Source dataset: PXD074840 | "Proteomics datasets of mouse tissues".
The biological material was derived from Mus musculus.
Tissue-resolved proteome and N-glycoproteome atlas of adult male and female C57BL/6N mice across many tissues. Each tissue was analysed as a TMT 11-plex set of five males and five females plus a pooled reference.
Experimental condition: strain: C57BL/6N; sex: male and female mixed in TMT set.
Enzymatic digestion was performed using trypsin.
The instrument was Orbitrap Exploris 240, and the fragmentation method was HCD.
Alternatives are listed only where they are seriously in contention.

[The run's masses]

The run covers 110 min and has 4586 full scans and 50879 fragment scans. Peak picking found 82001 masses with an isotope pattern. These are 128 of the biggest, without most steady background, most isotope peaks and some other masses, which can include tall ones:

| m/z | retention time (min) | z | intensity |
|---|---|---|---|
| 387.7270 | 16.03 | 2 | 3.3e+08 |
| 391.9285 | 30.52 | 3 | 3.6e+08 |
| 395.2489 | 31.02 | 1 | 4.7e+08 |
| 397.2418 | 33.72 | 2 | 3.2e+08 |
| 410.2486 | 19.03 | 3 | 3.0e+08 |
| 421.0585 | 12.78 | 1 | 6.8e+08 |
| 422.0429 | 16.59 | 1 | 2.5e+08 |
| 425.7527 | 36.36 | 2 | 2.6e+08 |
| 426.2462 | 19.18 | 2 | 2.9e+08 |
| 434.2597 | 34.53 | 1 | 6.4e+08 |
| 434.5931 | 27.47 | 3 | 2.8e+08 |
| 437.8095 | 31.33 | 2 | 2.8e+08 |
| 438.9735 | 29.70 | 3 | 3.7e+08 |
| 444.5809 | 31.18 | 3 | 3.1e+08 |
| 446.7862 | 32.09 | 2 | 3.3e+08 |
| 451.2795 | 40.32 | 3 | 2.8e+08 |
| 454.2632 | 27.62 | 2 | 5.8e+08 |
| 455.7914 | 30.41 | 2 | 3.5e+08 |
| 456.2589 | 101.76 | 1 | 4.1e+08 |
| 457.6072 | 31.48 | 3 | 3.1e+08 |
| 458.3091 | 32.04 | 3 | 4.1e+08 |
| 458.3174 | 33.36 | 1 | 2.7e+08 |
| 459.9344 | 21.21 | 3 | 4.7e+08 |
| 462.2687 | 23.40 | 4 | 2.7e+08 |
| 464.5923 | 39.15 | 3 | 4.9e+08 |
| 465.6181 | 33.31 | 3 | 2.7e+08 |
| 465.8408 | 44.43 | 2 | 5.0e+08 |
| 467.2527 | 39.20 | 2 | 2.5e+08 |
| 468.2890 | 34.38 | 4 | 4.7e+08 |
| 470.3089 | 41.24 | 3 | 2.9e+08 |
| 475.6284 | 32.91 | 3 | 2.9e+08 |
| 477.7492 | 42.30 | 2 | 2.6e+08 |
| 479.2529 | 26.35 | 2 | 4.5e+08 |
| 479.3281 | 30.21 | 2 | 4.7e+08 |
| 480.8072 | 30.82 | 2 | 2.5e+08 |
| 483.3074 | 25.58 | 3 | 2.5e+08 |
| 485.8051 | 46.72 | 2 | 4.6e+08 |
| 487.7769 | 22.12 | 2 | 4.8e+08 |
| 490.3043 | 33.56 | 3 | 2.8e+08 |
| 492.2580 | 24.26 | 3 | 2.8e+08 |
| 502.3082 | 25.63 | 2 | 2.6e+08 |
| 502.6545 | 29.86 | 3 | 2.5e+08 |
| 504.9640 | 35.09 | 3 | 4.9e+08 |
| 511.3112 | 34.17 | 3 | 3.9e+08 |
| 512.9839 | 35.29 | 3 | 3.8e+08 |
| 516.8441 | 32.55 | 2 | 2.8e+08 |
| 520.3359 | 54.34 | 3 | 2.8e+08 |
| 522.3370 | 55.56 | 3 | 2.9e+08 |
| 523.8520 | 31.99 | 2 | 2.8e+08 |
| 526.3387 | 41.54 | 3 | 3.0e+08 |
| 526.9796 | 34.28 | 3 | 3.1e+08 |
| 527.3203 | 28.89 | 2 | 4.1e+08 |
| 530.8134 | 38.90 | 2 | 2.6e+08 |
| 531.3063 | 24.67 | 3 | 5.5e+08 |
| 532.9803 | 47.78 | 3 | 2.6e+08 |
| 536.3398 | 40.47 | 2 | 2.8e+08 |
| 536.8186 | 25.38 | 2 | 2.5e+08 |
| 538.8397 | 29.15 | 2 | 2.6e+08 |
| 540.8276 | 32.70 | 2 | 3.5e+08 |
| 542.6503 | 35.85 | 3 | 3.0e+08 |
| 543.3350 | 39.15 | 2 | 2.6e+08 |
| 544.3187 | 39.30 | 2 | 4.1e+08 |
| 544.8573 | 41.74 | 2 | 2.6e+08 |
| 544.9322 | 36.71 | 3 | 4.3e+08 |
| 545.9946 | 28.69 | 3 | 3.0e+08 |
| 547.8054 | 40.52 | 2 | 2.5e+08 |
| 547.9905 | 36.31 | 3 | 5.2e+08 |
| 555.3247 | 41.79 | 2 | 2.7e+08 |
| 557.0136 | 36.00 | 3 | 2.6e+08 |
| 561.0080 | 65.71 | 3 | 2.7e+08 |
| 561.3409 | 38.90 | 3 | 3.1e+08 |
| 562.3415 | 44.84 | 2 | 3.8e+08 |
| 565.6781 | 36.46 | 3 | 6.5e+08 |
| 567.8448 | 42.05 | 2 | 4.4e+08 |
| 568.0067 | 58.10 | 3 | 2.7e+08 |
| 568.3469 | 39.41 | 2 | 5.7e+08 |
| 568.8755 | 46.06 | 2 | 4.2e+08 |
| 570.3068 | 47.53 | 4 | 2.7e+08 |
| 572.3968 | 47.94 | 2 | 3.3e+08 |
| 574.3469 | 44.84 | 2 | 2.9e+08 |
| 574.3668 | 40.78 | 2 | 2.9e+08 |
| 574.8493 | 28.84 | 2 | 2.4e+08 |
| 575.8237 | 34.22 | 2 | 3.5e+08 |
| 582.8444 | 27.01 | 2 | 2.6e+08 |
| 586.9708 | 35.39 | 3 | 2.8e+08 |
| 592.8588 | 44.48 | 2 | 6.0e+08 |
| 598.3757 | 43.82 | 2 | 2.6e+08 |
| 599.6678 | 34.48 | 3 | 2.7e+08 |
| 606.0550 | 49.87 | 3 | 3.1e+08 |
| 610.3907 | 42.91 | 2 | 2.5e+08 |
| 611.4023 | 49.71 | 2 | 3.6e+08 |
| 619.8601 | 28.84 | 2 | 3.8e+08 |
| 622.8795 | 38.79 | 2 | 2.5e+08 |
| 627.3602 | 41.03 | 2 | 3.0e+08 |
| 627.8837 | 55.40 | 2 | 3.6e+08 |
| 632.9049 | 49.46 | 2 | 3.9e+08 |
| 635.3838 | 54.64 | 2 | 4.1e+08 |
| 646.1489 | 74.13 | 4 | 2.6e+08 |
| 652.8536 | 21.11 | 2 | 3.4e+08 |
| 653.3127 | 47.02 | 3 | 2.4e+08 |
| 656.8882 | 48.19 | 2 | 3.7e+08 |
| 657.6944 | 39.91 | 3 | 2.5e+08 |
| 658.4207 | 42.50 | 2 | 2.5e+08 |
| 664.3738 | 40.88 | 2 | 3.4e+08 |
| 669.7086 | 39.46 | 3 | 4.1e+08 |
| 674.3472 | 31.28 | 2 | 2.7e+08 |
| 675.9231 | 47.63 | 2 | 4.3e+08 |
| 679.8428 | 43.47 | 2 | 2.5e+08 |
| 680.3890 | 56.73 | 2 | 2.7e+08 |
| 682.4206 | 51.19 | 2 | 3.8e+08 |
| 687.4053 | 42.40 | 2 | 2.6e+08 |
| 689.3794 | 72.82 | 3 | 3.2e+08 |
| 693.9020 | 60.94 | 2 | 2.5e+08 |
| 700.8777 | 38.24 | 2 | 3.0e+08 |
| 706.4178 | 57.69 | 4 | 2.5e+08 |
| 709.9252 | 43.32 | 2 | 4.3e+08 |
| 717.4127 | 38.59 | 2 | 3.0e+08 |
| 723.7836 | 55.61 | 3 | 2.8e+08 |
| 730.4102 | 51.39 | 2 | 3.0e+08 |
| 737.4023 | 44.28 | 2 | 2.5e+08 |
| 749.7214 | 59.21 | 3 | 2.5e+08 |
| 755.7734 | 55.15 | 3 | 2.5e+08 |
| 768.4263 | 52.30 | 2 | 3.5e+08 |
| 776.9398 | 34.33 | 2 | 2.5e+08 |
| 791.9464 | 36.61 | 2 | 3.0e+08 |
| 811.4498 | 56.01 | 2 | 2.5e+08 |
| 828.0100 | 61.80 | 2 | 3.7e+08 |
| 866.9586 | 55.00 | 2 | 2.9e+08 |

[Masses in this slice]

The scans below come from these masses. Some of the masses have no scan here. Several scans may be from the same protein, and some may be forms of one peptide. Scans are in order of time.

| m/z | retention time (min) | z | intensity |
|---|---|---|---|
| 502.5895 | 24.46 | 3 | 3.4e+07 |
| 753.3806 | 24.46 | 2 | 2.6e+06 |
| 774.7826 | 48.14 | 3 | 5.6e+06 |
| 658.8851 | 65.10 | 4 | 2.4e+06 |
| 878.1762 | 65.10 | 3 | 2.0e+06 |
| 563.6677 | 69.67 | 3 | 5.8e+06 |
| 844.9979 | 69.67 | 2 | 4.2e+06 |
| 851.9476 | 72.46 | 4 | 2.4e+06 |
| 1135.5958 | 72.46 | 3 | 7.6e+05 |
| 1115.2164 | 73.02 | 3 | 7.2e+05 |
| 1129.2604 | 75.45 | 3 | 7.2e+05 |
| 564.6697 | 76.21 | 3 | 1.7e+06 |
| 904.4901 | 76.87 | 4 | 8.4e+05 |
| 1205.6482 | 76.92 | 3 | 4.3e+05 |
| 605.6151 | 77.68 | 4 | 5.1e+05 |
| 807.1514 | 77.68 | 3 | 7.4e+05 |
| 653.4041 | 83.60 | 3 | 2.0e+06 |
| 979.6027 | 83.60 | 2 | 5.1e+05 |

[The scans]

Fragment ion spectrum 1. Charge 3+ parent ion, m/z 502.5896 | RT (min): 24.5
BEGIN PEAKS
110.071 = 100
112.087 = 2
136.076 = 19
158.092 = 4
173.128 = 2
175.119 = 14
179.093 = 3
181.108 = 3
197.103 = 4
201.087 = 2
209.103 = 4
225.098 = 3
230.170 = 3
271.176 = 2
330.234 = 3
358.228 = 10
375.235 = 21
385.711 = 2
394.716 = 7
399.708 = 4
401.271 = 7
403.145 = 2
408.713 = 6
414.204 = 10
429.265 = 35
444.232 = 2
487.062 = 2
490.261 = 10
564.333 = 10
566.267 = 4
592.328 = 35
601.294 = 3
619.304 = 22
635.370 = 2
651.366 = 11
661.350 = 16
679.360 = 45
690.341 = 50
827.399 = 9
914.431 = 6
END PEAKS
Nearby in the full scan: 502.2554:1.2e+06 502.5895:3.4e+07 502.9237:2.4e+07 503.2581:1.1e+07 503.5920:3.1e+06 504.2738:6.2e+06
Interpretation: [+229.1629]-GAAYSHAEDSIR (99%)
Annotated peaks: 110.071 (immonium H), 112.087 (immonium R-NH3), 136.076 (immonium Y), 158.092 (y1-NH3+), 175.119 (y1+), 181.108 (int HA-CO), 197.103 (int SH-CO), 201.087 (int AE), 209.103 (int HA), 225.098 (int SH), 230.170 (cleaved tag), 271.176 (y2-NH3+), 330.234 (a2+), 358.228 (b2+), 375.235 (y3+), 399.708 (b6-H2O++), 401.271 (a3+), 403.145 (int AEDS), 408.713 (b6++), 414.204 (y7++), 429.265 (b3+), 444.232 (b7++), 490.261 (y4+), 564.333 (a4+), 566.267 (b9++), 592.328 (b4+), 601.294 (y5-H2O+), 619.304 (y5+), 651.366 (a5+), 661.350 (b5-H2O+), 679.360 (b5+), 690.341 (y6+), 827.399 (y7+), 914.431 (y8+)

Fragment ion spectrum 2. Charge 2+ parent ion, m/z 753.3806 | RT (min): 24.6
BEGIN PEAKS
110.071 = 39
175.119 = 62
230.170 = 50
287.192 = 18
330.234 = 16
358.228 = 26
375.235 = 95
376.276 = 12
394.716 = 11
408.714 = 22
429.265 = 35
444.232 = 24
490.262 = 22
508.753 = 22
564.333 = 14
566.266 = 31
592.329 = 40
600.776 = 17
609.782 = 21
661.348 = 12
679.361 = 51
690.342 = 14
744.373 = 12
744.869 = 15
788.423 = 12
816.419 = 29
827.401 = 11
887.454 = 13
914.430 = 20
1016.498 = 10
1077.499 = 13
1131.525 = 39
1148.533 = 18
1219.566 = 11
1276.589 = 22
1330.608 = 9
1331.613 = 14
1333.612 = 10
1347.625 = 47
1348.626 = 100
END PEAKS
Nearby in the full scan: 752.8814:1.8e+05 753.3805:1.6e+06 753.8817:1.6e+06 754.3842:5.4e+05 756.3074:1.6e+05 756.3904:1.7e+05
Same neutral mass as scan 1, in a different charge state and at about the same time. Recurring here: that scan's b7++, b9++, y1+, y3+, y4+, y6+, y7+ and y8+.
Interpretation: [+229.1629]-GAAYSHAEDSIR (99%)
Annotated peaks: 110.071 (immonium H), 175.119 (y1+), 230.170 (cleaved tag), 287.192 (b1+), 330.234 (a2+), 358.228 (b2+), 375.235 (y3+), 408.714 (b6++), 429.265 (b3+), 444.232 (b7++), 490.262 (y4+), 508.753 (b8++), 564.333 (a4+), 566.266 (b9++), 592.329 (b4+), 600.776 (b10-H2O++), 609.782 (b10++), 661.348 (b5-H2O+), 679.361 (b5+), 690.342 (y6+), 744.373 (p-H2O++), 744.869 (p-NH3++), 788.423 (a6+), 816.419 (b6+), 827.401 (y7+), 887.454 (b7+), 914.430 (y8+), 1016.498 (b8+), 1077.499 (y9+), 1131.525 (b9+), 1148.533 (y10+), 1219.566 (y11+)

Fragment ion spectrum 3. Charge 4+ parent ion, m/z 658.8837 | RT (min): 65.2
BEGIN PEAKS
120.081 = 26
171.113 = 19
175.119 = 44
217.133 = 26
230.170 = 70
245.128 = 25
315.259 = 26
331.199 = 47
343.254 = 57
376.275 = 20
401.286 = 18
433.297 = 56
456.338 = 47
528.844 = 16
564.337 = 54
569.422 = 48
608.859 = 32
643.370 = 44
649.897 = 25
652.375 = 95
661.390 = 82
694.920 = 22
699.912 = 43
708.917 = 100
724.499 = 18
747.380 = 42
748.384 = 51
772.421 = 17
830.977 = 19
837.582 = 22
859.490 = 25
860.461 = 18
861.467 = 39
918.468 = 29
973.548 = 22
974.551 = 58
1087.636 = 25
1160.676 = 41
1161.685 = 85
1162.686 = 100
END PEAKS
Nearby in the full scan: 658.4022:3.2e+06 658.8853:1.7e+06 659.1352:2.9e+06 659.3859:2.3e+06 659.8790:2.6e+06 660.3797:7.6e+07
Interpretation: [+229.1629]-K[+229.1629]LVEQC[+57.0215]SLPFLPTPMGK[+229.1629] (98%)
Annotated peaks: 120.081 (immonium F), 230.170 (cleaved tag), 331.199 (y4++), 376.275 (y1+), 433.297 (y2+), 528.844 (b5++), 564.337 (y3+), 608.859 (b6++), 643.370 (b7-H2O++), 652.375 (b7++), 661.390 (y4+), 699.912 (b8-H2O++), 708.917 (b8++), 830.977 (b10++), 859.490 (y6+)
Further peaks fit a co-eluting peptide: [+229.1629]-LILPGLMSSR, charge 2, m/z 658.40; its peaks: 175.119 (y1+), 456.338 (b2+), 569.422 (b3+), 747.380 (y7+), 860.461 (y8+), 973.548 (y9+)

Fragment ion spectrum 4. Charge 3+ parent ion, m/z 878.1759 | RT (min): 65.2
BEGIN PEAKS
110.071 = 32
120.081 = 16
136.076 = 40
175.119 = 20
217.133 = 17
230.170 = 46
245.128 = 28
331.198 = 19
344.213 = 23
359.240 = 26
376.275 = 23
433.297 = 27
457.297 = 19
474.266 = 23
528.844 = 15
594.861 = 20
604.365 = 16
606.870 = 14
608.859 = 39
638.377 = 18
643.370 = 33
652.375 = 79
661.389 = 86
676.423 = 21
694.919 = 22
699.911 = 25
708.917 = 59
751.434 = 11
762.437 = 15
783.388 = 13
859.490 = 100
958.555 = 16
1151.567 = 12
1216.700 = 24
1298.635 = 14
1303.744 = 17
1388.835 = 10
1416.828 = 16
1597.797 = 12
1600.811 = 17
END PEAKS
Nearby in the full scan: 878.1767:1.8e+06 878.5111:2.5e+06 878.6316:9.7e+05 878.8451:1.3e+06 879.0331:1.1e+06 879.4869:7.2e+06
Same neutral mass as scan 3, at another charge and at about the same time. The peaks in common include that scan's b6++, b7++, b8++, y1+, y2+, y4+, y4++ and y6+.
Interpretation: [+229.1629]-K[+229.1629]LVEQC[+57.0215]SLPFLPTPMGK[+229.1629] (99%)
Annotated peaks: 120.081 (immonium F), 217.133 (int PF-CO), 230.170 (cleaved tag), 245.128 (int PF), 331.198 (y4++), 376.275 (y1+), 433.297 (y2+), 528.844 (b5++), 608.859 (b6++), 643.370 (b7-H2O++), 652.375 (b7++), 661.389 (y4+), 699.911 (b8-H2O++), 708.917 (b8++), 762.437 (y5+), 859.490 (y6+), 1216.700 (b6+), 1303.744 (b7+), 1388.835 (a8+), 1416.828 (b8+)

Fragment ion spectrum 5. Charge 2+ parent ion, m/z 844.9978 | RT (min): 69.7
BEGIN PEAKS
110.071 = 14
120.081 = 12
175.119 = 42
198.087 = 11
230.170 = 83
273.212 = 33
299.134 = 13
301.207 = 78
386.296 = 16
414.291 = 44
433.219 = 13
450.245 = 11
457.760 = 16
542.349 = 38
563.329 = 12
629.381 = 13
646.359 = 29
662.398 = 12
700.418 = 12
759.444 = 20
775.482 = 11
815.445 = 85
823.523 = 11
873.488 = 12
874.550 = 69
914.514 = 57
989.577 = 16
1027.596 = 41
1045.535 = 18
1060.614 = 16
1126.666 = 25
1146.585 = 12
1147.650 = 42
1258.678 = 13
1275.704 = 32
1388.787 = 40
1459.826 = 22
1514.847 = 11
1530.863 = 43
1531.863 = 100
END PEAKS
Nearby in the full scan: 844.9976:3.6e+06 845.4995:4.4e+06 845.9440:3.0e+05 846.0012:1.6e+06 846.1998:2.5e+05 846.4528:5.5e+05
Interpretation: [+229.1629]-ALQSADVIVLFGAR (99%)
Annotated peaks: 120.081 (immonium F), 175.119 (y1+), 230.170 (cleaved tag), 273.212 (a1+), 301.207 (b1+), 386.296 (a2+), 414.291 (b2+), 433.219 (y4-NH3+), 450.245 (y4+), 542.349 (b3+), 563.329 (y5+), 629.381 (b4+), 662.398 (y6+), 700.418 (b5+), 775.482 (y7+), 815.445 (b6+), 874.550 (y8+), 914.514 (b7+), 989.577 (y9+), 1027.596 (b8+), 1060.614 (y10+), 1126.666 (b9+), 1147.650 (y11+), 1258.678 (y12-NH3+), 1275.704 (y12+), 1388.787 (y13+)

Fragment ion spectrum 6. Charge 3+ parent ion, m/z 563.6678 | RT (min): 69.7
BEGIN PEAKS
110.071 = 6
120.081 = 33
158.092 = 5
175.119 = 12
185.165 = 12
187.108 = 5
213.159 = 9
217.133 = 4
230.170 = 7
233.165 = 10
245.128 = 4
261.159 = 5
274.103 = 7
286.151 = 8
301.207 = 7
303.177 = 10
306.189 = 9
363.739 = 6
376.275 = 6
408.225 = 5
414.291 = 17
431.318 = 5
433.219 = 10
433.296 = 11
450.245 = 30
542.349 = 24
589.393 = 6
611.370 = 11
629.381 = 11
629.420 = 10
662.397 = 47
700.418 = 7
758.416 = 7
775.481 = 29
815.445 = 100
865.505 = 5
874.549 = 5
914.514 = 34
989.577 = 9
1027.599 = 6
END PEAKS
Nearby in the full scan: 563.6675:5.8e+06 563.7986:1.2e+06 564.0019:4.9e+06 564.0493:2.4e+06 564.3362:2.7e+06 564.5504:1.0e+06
Same neutral mass as scan 5, in a different charge state and at about the same time. Recurring here: that scan's b7+, b8+, y1+, y4+, y6+, y7+, y8+ and y9+.
Interpretation: [+229.1629]-ALQSADVIVLFGAR (99%)
Annotated peaks: 120.081 (immonium F), 158.092 (y1-NH3+), 175.119 (y1+), 185.165 (int VI-CO), 213.159 (int VI), 230.170 (cleaved tag), 233.165 (int LF-CO), 261.159 (int LF), 274.103 (int SAD), 286.151 (y3-NH3+), 301.207 (b1+), 303.177 (y3+), 414.291 (b2+), 433.219 (y4-NH3+), 450.245 (y4+), 542.349 (b3+), 611.370 (b4-H2O+), 629.381 (b4+), 662.397 (y6+), 700.418 (b5+), 775.481 (y7+), 815.445 (b6+), 874.549 (y8+), 914.514 (b7+), 989.577 (y9+), 1027.599 (b8+)

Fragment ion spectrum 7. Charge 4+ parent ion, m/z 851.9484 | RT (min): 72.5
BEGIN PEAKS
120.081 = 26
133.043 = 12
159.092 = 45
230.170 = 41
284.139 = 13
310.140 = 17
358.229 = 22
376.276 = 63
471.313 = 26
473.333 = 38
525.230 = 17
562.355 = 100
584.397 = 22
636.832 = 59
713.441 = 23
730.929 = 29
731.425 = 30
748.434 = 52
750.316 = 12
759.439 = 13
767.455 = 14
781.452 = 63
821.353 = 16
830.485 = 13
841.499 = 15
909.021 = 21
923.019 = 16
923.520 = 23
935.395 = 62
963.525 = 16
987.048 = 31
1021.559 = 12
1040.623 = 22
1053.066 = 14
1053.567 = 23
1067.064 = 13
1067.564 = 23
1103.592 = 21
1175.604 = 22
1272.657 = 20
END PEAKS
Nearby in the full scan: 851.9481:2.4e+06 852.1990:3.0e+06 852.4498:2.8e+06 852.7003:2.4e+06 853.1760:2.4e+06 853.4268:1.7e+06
Interpretation: [+229.1629]-QLLEQFDK[+229.1629]TPWQC[+57.0215]PPDSQWWK[+229.1629] (99%)
Annotated peaks: 120.081 (immonium F), 133.043 (immonium C(cam)), 159.092 (immonium W), 230.170 (cleaved tag), 284.139 (int PW), 310.140 (int PPD), 358.229 (b1+), 376.276 (y1+), 471.313 (b2+), 525.230 (int PPDSQ), 562.355 (y2+), 584.397 (b3+), 636.832 (y8++), 713.441 (b4+), 730.929 (b8++), 731.425 (b8++ 13C), 748.434 (y3+), 781.452 (b9++), 841.499 (b5+), 923.019 (b11++), 923.520 (b11++ 13C), 963.525 (y5+), 987.048 (b12++), 1067.064 (b13++), 1067.564 (b13++ 13C), 1103.592 (b7+), 1175.604 (y7+), 1272.657 (y8+)
Further peaks fit a co-eluting peptide: [+229.1629]-C[+57.0215]C[+57.0215]AEANPPAC[+57.0215]YGTVLAEFQPLVEEPK[+229.1629], charge 4, m/z 852.92; its peaks: 750.316 (b4+), 821.353 (b5+), 830.485 (y5+), 935.395 (b6+), 1040.623 (y7+)

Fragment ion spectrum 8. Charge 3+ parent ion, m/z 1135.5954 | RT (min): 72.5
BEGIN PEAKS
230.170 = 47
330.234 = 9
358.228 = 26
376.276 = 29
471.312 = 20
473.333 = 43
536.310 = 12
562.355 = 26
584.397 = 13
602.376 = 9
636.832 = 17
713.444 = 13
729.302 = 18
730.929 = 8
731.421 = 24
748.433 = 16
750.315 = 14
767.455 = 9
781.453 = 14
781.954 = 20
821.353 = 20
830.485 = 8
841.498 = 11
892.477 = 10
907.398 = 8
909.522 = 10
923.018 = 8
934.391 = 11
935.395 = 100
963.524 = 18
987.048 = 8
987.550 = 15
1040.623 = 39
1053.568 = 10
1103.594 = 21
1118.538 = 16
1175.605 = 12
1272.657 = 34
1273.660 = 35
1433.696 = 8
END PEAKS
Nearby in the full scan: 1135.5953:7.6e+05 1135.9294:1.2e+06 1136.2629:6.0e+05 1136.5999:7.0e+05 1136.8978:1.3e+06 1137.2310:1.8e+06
Same neutral mass as scan 7, in a different charge state and at about the same time. Recurring here: scan 7's b12++, y1+, y2+, y3+, y5+, y7+, y8+ and y8++.
Interpretation: [+229.1629]-QLLEQFDK[+229.1629]TPWQC[+57.0215]PPDSQWWK[+229.1629] (99%)
Annotated peaks: 230.170 (cleaved tag), 330.234 (a1+), 358.228 (b1+), 376.276 (y1+), 471.312 (b2+), 562.355 (y2+), 584.397 (b3+), 636.832 (y8++), 713.444 (b4+), 730.929 (b8++), 748.433 (y3+), 781.453 (b9++), 781.954 (b9++ 13C), 841.498 (b5+), 923.018 (b11++), 963.524 (y5+), 987.048 (b12++), 987.550 (b12++ 13C), 1103.594 (b7+), 1175.605 (y7+), 1272.657 (y8+), 1273.660 (y8+ 13C)

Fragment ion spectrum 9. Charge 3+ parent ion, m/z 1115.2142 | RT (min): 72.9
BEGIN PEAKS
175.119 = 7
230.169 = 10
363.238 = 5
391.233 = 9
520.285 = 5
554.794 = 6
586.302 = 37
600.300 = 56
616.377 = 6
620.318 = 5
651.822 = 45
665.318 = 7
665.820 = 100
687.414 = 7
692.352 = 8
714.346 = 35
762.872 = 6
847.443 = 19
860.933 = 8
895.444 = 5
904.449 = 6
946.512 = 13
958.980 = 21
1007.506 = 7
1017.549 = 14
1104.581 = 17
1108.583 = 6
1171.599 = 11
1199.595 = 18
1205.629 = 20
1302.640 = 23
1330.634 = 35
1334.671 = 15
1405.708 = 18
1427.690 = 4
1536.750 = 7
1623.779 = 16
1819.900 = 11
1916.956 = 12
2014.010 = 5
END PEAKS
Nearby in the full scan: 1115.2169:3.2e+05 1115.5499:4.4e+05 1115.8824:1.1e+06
Interpretation: [+229.1629]-YK[+229.1629]EC[+57.0215]C[+57.0215]MPPPVSMAETSAVC[+57.0215]AAASVLR (99%)
Annotated peaks: 175.119 (y1+), 230.169 (cleaved tag), 391.233 (int PPPV), 520.285 (b4++), 600.300 (b5++), 616.377 (y6+), 665.820 (b6++), 687.414 (y7+), 714.346 (b7++), 762.872 (b8++), 847.443 (y8+), 860.933 (b10++), 895.444 (b11-H2O++), 904.449 (b11++), 946.512 (y9+), 958.980 (y19++), 1007.506 (y20++), 1017.549 (y10+), 1104.581 (y11+), 1171.599 (a5+), 1199.595 (b5+), 1205.629 (y12+), 1302.640 (a6+), 1330.634 (b6+), 1334.671 (y13+), 1405.708 (y14+), 1427.690 (b7+), 1536.750 (y15+), 1623.779 (y16+), 1819.900 (y18+), 1916.956 (y19+), 2014.010 (y20+)

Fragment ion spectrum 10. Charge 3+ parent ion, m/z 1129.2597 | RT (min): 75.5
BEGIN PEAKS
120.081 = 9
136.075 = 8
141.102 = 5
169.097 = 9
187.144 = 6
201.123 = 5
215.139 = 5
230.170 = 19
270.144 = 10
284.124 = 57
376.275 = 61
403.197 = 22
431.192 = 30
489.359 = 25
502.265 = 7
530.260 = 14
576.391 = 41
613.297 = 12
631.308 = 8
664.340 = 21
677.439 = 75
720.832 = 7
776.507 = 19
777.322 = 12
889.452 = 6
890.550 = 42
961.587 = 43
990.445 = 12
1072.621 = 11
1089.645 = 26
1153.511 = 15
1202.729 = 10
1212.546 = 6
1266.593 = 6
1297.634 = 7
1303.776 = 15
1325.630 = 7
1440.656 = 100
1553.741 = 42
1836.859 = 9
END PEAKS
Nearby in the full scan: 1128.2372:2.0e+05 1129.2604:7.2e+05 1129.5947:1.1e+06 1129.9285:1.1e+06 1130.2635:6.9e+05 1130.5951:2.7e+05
Interpretation: SSIYGRPGAC[+57.0215]YIDIPADFVTLQANVTSIK[+229.1629] (99%)
Annotated peaks: 120.081 (immonium F), 136.075 (immonium Y), 141.102 (int PA-CO), 169.097 (int PA), 187.144 (int TL-CO), 201.123 (int SI), 215.139 (int TL), 230.170 (cleaved tag), 270.144 (b3-H2O+), 284.124 (int PAD), 376.275 (y1+), 431.192 (int PADF), 489.359 (y2+), 530.260 (int PADFV), 576.391 (y3+), 631.308 (int PADFVT), 664.340 (b6+), 677.439 (y4+), 720.832 (b13++), 776.507 (y5+), 889.452 (b9+), 890.550 (y6+), 961.587 (y7+), 1072.621 (y8-NH3+), 1089.645 (y8+), 1202.729 (y9+), 1212.546 (b11+), 1297.634 (a12+), 1303.776 (y10+), 1325.630 (b12+), 1440.656 (b13+), 1553.741 (b14+), 1836.859 (b17+)

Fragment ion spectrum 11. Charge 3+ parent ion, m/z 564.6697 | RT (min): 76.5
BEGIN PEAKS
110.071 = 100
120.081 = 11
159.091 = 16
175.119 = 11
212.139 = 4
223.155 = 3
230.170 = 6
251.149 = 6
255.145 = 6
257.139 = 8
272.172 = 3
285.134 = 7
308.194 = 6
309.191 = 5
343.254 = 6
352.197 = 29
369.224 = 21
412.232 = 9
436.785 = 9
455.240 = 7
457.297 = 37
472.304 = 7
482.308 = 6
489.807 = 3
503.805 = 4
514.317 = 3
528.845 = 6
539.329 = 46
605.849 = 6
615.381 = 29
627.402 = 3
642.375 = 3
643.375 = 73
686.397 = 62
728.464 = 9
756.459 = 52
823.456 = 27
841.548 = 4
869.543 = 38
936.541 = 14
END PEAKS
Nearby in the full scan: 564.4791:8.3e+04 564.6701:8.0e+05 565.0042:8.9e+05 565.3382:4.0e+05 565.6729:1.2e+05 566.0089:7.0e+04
Interpretation: [+229.1629]-LNWILHFGLPPR (99%)
Annotated peaks: 110.071 (immonium H), 120.081 (immonium F), 159.091 (immonium W), 175.119 (y1+), 223.155 (int LH-CO), 230.170 (cleaved tag), 251.149 (int LH), 255.145 (y2-NH3+), 257.139 (int HF-CO), 272.172 (y2+), 285.134 (int HF), 308.194 (int LPP), 343.254 (b1+), 352.197 (y3-NH3+), 369.224 (y3+), 412.232 (y7++), 455.240 (int LHFG), 457.297 (b2+), 482.308 (y4+), 503.805 (b6++), 539.329 (y5+), 605.849 (b8++), 615.381 (a3+), 643.375 (b3+), 686.397 (y6+), 728.464 (a4+), 756.459 (b4+), 823.456 (y7+), 841.548 (a5+), 869.543 (b5+), 936.541 (y8+)

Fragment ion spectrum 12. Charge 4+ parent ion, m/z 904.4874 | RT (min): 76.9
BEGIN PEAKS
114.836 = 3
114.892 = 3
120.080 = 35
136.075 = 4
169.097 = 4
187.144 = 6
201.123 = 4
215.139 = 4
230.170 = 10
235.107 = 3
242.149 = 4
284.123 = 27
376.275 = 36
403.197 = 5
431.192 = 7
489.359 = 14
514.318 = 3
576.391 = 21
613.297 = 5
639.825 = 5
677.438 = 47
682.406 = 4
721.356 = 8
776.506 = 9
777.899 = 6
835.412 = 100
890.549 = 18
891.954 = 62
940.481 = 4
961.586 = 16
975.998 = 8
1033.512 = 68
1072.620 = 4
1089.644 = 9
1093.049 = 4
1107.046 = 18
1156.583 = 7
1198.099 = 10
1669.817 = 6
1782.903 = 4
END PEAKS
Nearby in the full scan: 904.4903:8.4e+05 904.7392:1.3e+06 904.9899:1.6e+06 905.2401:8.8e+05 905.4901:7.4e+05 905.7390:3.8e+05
Compared with scan 10, this peptide measures about 229.16 Da heavier. Recurring here: that scan's y1+, y2+, y3+, y4+, y5+, y6+, y7+ and y8+. Shifted by that mass, divided by the ion's charge: scan 10's b13+ to 1669.817, b13++ to 835.412, b14+ to 1782.903.
Interpretation: [+229.1629]-SSIYGRPGAC[+57.0215]YIDIPADFVTLQANVTSIK[+229.1629] (99%)
Annotated peaks: 120.080 (immonium F), 136.075 (immonium Y), 169.097 (int PA), 187.144 (int TL-CO), 201.123 (int SI), 215.139 (int TL), 230.170 (cleaved tag), 242.149 (int LQ), 284.123 (int PAD), 376.275 (y1+), 431.192 (int PADF), 489.359 (y2+), 576.391 (y3+), 639.825 (b10++), 677.438 (y4+), 721.356 (b11++), 776.506 (y5+), 777.899 (b12++), 835.412 (b13++), 890.549 (y6+), 891.954 (b14++), 940.481 (b15++), 961.586 (y7+), 975.998 (b16++), 1033.512 (b17++), 1072.620 (y8-NH3+), 1089.644 (y8+), 1107.046 (b18++), 1156.583 (b19++), 1198.099 (b20-H2O++), 1669.817 (b13+), 1782.903 (b14+)

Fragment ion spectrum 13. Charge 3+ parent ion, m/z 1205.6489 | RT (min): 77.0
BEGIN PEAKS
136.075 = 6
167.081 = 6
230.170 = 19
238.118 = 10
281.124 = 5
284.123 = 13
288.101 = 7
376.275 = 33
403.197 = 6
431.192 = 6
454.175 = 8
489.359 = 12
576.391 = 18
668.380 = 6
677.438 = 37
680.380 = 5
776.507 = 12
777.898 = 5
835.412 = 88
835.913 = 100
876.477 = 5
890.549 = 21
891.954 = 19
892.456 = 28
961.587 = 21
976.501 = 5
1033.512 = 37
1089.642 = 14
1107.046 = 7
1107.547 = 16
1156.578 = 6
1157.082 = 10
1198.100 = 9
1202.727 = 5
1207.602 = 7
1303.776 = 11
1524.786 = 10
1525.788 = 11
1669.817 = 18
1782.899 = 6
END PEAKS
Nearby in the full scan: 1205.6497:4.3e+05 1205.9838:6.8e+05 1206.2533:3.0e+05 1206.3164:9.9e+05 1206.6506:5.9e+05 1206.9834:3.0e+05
The same neutral mass as scan 12, in a different charge state and at about the same time. The peaks in common include scan 12's y1+, y2+, y3+, y4+, y5+, y6+, y7+ and y8+.
Interpretation: [+229.1629]-SSIYGRPGAC[+57.0215]YIDIPADFVTLQANVTSIK[+229.1629] (99%)
Annotated peaks: 136.075 (immonium Y), 230.170 (cleaved tag), 284.123 (int PAD), 376.275 (y1+), 431.192 (int PADF), 489.359 (y2+), 576.391 (y3+), 677.438 (y4+), 680.380 (b4+), 776.507 (y5+), 777.898 (b12++), 835.412 (b13++), 835.913 (b13++ 13C), 876.477 (b6-NH3+), 890.549 (y6+), 891.954 (b14++), 892.456 (b14++ 13C), 961.587 (y7+), 1033.512 (b17++), 1089.642 (y8+), 1107.046 (b18++), 1107.547 (b18++ 13C), 1156.578 (b19++), 1157.082 (b19++ 13C), 1198.100 (b20-H2O++), 1202.727 (y9+), 1303.776 (y10+), 1669.817 (b13+), 1782.899 (b14+)

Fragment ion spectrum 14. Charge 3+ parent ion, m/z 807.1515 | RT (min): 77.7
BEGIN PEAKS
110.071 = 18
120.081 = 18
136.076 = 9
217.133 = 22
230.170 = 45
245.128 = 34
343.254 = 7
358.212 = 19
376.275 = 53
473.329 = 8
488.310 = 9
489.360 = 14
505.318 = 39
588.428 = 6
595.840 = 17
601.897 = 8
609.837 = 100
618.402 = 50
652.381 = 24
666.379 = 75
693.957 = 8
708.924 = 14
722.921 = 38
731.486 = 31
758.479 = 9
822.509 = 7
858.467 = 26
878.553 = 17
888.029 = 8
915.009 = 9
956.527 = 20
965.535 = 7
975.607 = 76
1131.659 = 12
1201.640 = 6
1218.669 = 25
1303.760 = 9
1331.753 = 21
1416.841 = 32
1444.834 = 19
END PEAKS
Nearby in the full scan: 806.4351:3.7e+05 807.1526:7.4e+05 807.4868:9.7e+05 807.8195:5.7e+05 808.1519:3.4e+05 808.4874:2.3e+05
Interpretation: [+229.1629]-FSARPSTIELIPFIIEK[+229.1629] (99%)
Annotated peaks: 120.081 (immonium F), 217.133 (int PF-CO), 230.170 (cleaved tag), 245.128 (int PF), 358.212 (int IPF), 376.275 (y1+), 488.310 (y6++), 505.318 (y2+), 609.837 (b9++), 618.402 (y3+), 666.379 (b10++), 722.921 (b11++), 731.486 (y4+), 858.467 (b6-NH3+), 878.553 (y5+), 975.607 (y6+), 1201.640 (b9-NH3+), 1218.669 (b9+), 1303.760 (a10+), 1331.753 (b10+), 1416.841 (a11+), 1444.834 (b11+)

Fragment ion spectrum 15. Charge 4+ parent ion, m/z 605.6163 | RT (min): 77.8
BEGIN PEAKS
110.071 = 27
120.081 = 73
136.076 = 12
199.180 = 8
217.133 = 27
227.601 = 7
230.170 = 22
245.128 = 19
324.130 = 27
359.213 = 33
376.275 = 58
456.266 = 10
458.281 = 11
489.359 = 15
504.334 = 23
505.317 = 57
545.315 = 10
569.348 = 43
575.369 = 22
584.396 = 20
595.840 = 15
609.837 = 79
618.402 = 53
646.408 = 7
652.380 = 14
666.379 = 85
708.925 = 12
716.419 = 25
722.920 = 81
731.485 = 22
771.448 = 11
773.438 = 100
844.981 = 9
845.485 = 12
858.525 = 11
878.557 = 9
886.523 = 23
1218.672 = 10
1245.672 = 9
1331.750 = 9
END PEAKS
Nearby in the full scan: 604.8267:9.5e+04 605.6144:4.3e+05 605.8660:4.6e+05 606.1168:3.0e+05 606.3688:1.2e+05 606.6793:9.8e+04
The same neutral mass as scan 14, at another charge and at about the same time. The peaks in common include scan 14's b10+, b10++, b11++, y1+, y2+, y3+, y4+ and y5+.
Interpretation: [+229.1629]-FSARPSTIELIPFIIEK[+229.1629] (99%)
Annotated peaks: 120.081 (immonium F), 217.133 (int PF-CO), 230.170 (cleaved tag), 245.128 (int PF), 376.275 (y1+), 505.317 (y2+), 545.315 (b8++), 609.837 (b9++), 618.402 (y3+), 666.379 (b10++), 722.920 (b11++), 731.485 (y4+), 771.448 (b12++), 844.981 (b13++), 845.485 (b13++ 13C), 878.557 (y5+), 1218.672 (b9+), 1331.750 (b10+)

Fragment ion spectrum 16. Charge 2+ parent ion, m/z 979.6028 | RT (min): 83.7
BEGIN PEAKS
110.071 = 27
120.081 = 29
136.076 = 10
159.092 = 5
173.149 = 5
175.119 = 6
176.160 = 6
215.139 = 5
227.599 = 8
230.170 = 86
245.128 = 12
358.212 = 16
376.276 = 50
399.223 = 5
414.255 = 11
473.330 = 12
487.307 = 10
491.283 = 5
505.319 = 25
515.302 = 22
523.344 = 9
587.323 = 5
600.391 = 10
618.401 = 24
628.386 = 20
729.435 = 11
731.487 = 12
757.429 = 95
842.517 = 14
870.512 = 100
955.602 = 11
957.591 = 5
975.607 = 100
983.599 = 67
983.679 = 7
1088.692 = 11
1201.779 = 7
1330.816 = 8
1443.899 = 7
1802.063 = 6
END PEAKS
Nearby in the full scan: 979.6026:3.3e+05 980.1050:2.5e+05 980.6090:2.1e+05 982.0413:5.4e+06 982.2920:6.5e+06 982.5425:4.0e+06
Relative to scan 14, this peptide measures about 461.24 Da lighter. Shared peaks include that scan's y1+, y2+, y3+, y4+ and y6+. Moved by the same mass: scan 14's b9+ to 757.429 (b5+ here), b10+ to 870.512 (b6+ here), b11+ to 983.599 (b7+ here).
Interpretation: [+229.1629]-PSTIELIPFIIEK[+229.1629] (99%)
Annotated peaks: 120.081 (immonium F), 215.139 (int TI), 230.170 (cleaved tag), 245.128 (int PF), 358.212 (int IPF), 376.276 (y1+), 414.255 (b2+), 487.307 (a3+), 505.319 (y2+), 515.302 (b3+), 600.391 (y3-H2O+), 618.401 (y3+), 628.386 (b4+), 729.435 (a5+), 731.487 (y4+), 757.429 (b5+), 842.517 (a6+), 870.512 (b6+), 955.602 (a7+), 957.591 (y6-H2O+), 975.607 (y6+), 983.599 (b7+), 1088.692 (y7+), 1201.779 (y8+), 1330.816 (y9+), 1443.899 (y10+)

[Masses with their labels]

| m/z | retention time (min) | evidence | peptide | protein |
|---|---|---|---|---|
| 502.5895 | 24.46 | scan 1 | [+229.1629]-GAAYSHAEDSIR | Hacl1 |
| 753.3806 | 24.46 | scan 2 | [+229.1629]-GAAYSHAEDSIR | Hacl1 |
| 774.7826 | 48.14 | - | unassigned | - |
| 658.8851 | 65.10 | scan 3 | [+229.1629]-K[+229.1629]LVEQC[+57.0215]SLPFLPTPMGK[+229.1629] | Hacl1 |
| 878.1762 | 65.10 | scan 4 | [+229.1629]-K[+229.1629]LVEQC[+57.0215]SLPFLPTPMGK[+229.1629] | Hacl1 |
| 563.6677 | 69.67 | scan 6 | [+229.1629]-ALQSADVIVLFGAR | Hacl1 |
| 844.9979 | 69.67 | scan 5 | [+229.1629]-ALQSADVIVLFGAR | Hacl1 |
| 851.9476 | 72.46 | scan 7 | [+229.1629]-QLLEQFDK[+229.1629]TPWQC[+57.0215]PPDSQWWK[+229.1629] | Hacl1 |
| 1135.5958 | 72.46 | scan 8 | [+229.1629]-QLLEQFDK[+229.1629]TPWQC[+57.0215]PPDSQWWK[+229.1629] | Hacl1 |
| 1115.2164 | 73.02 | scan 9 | [+229.1629]-YK[+229.1629]EC[+57.0215]C[+57.0215]MPPPVSMAETSAVC[+57.0215]AAASVLR | Hacl1 |
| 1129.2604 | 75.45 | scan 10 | SSIYGRPGAC[+57.0215]YIDIPADFVTLQANVTSIK[+229.1629] | Hacl1 |
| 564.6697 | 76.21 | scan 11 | [+229.1629]-LNWILHFGLPPR | Hacl1 |
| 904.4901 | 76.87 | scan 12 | [+229.1629]-SSIYGRPGAC[+57.0215]YIDIPADFVTLQANVTSIK[+229.1629] | Hacl1 |
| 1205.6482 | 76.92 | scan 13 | [+229.1629]-SSIYGRPGAC[+57.0215]YIDIPADFVTLQANVTSIK[+229.1629] | Hacl1 |
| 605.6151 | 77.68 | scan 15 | [+229.1629]-FSARPSTIELIPFIIEK[+229.1629] | Hacl1 |
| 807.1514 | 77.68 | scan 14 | [+229.1629]-FSARPSTIELIPFIIEK[+229.1629] | Hacl1 |
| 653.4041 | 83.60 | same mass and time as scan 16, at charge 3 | [+229.1629]-PSTIELIPFIIEK[+229.1629] | Hacl1 |
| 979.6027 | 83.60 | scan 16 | [+229.1629]-PSTIELIPFIIEK[+229.1629] | Hacl1 |

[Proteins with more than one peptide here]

- Scans 1, 2, 3, 4, 5, 6, 7, 8, 9, 10, 11, 12, 13, 14, 15 and 16: 9 peptides of 2-hydroxyacyl-CoA lyase 1 (Hacl1, Q9QXE0). These scans cover residues 140-156, 160-214, 226-254, 272-297 and 334-354 of its 581 residues.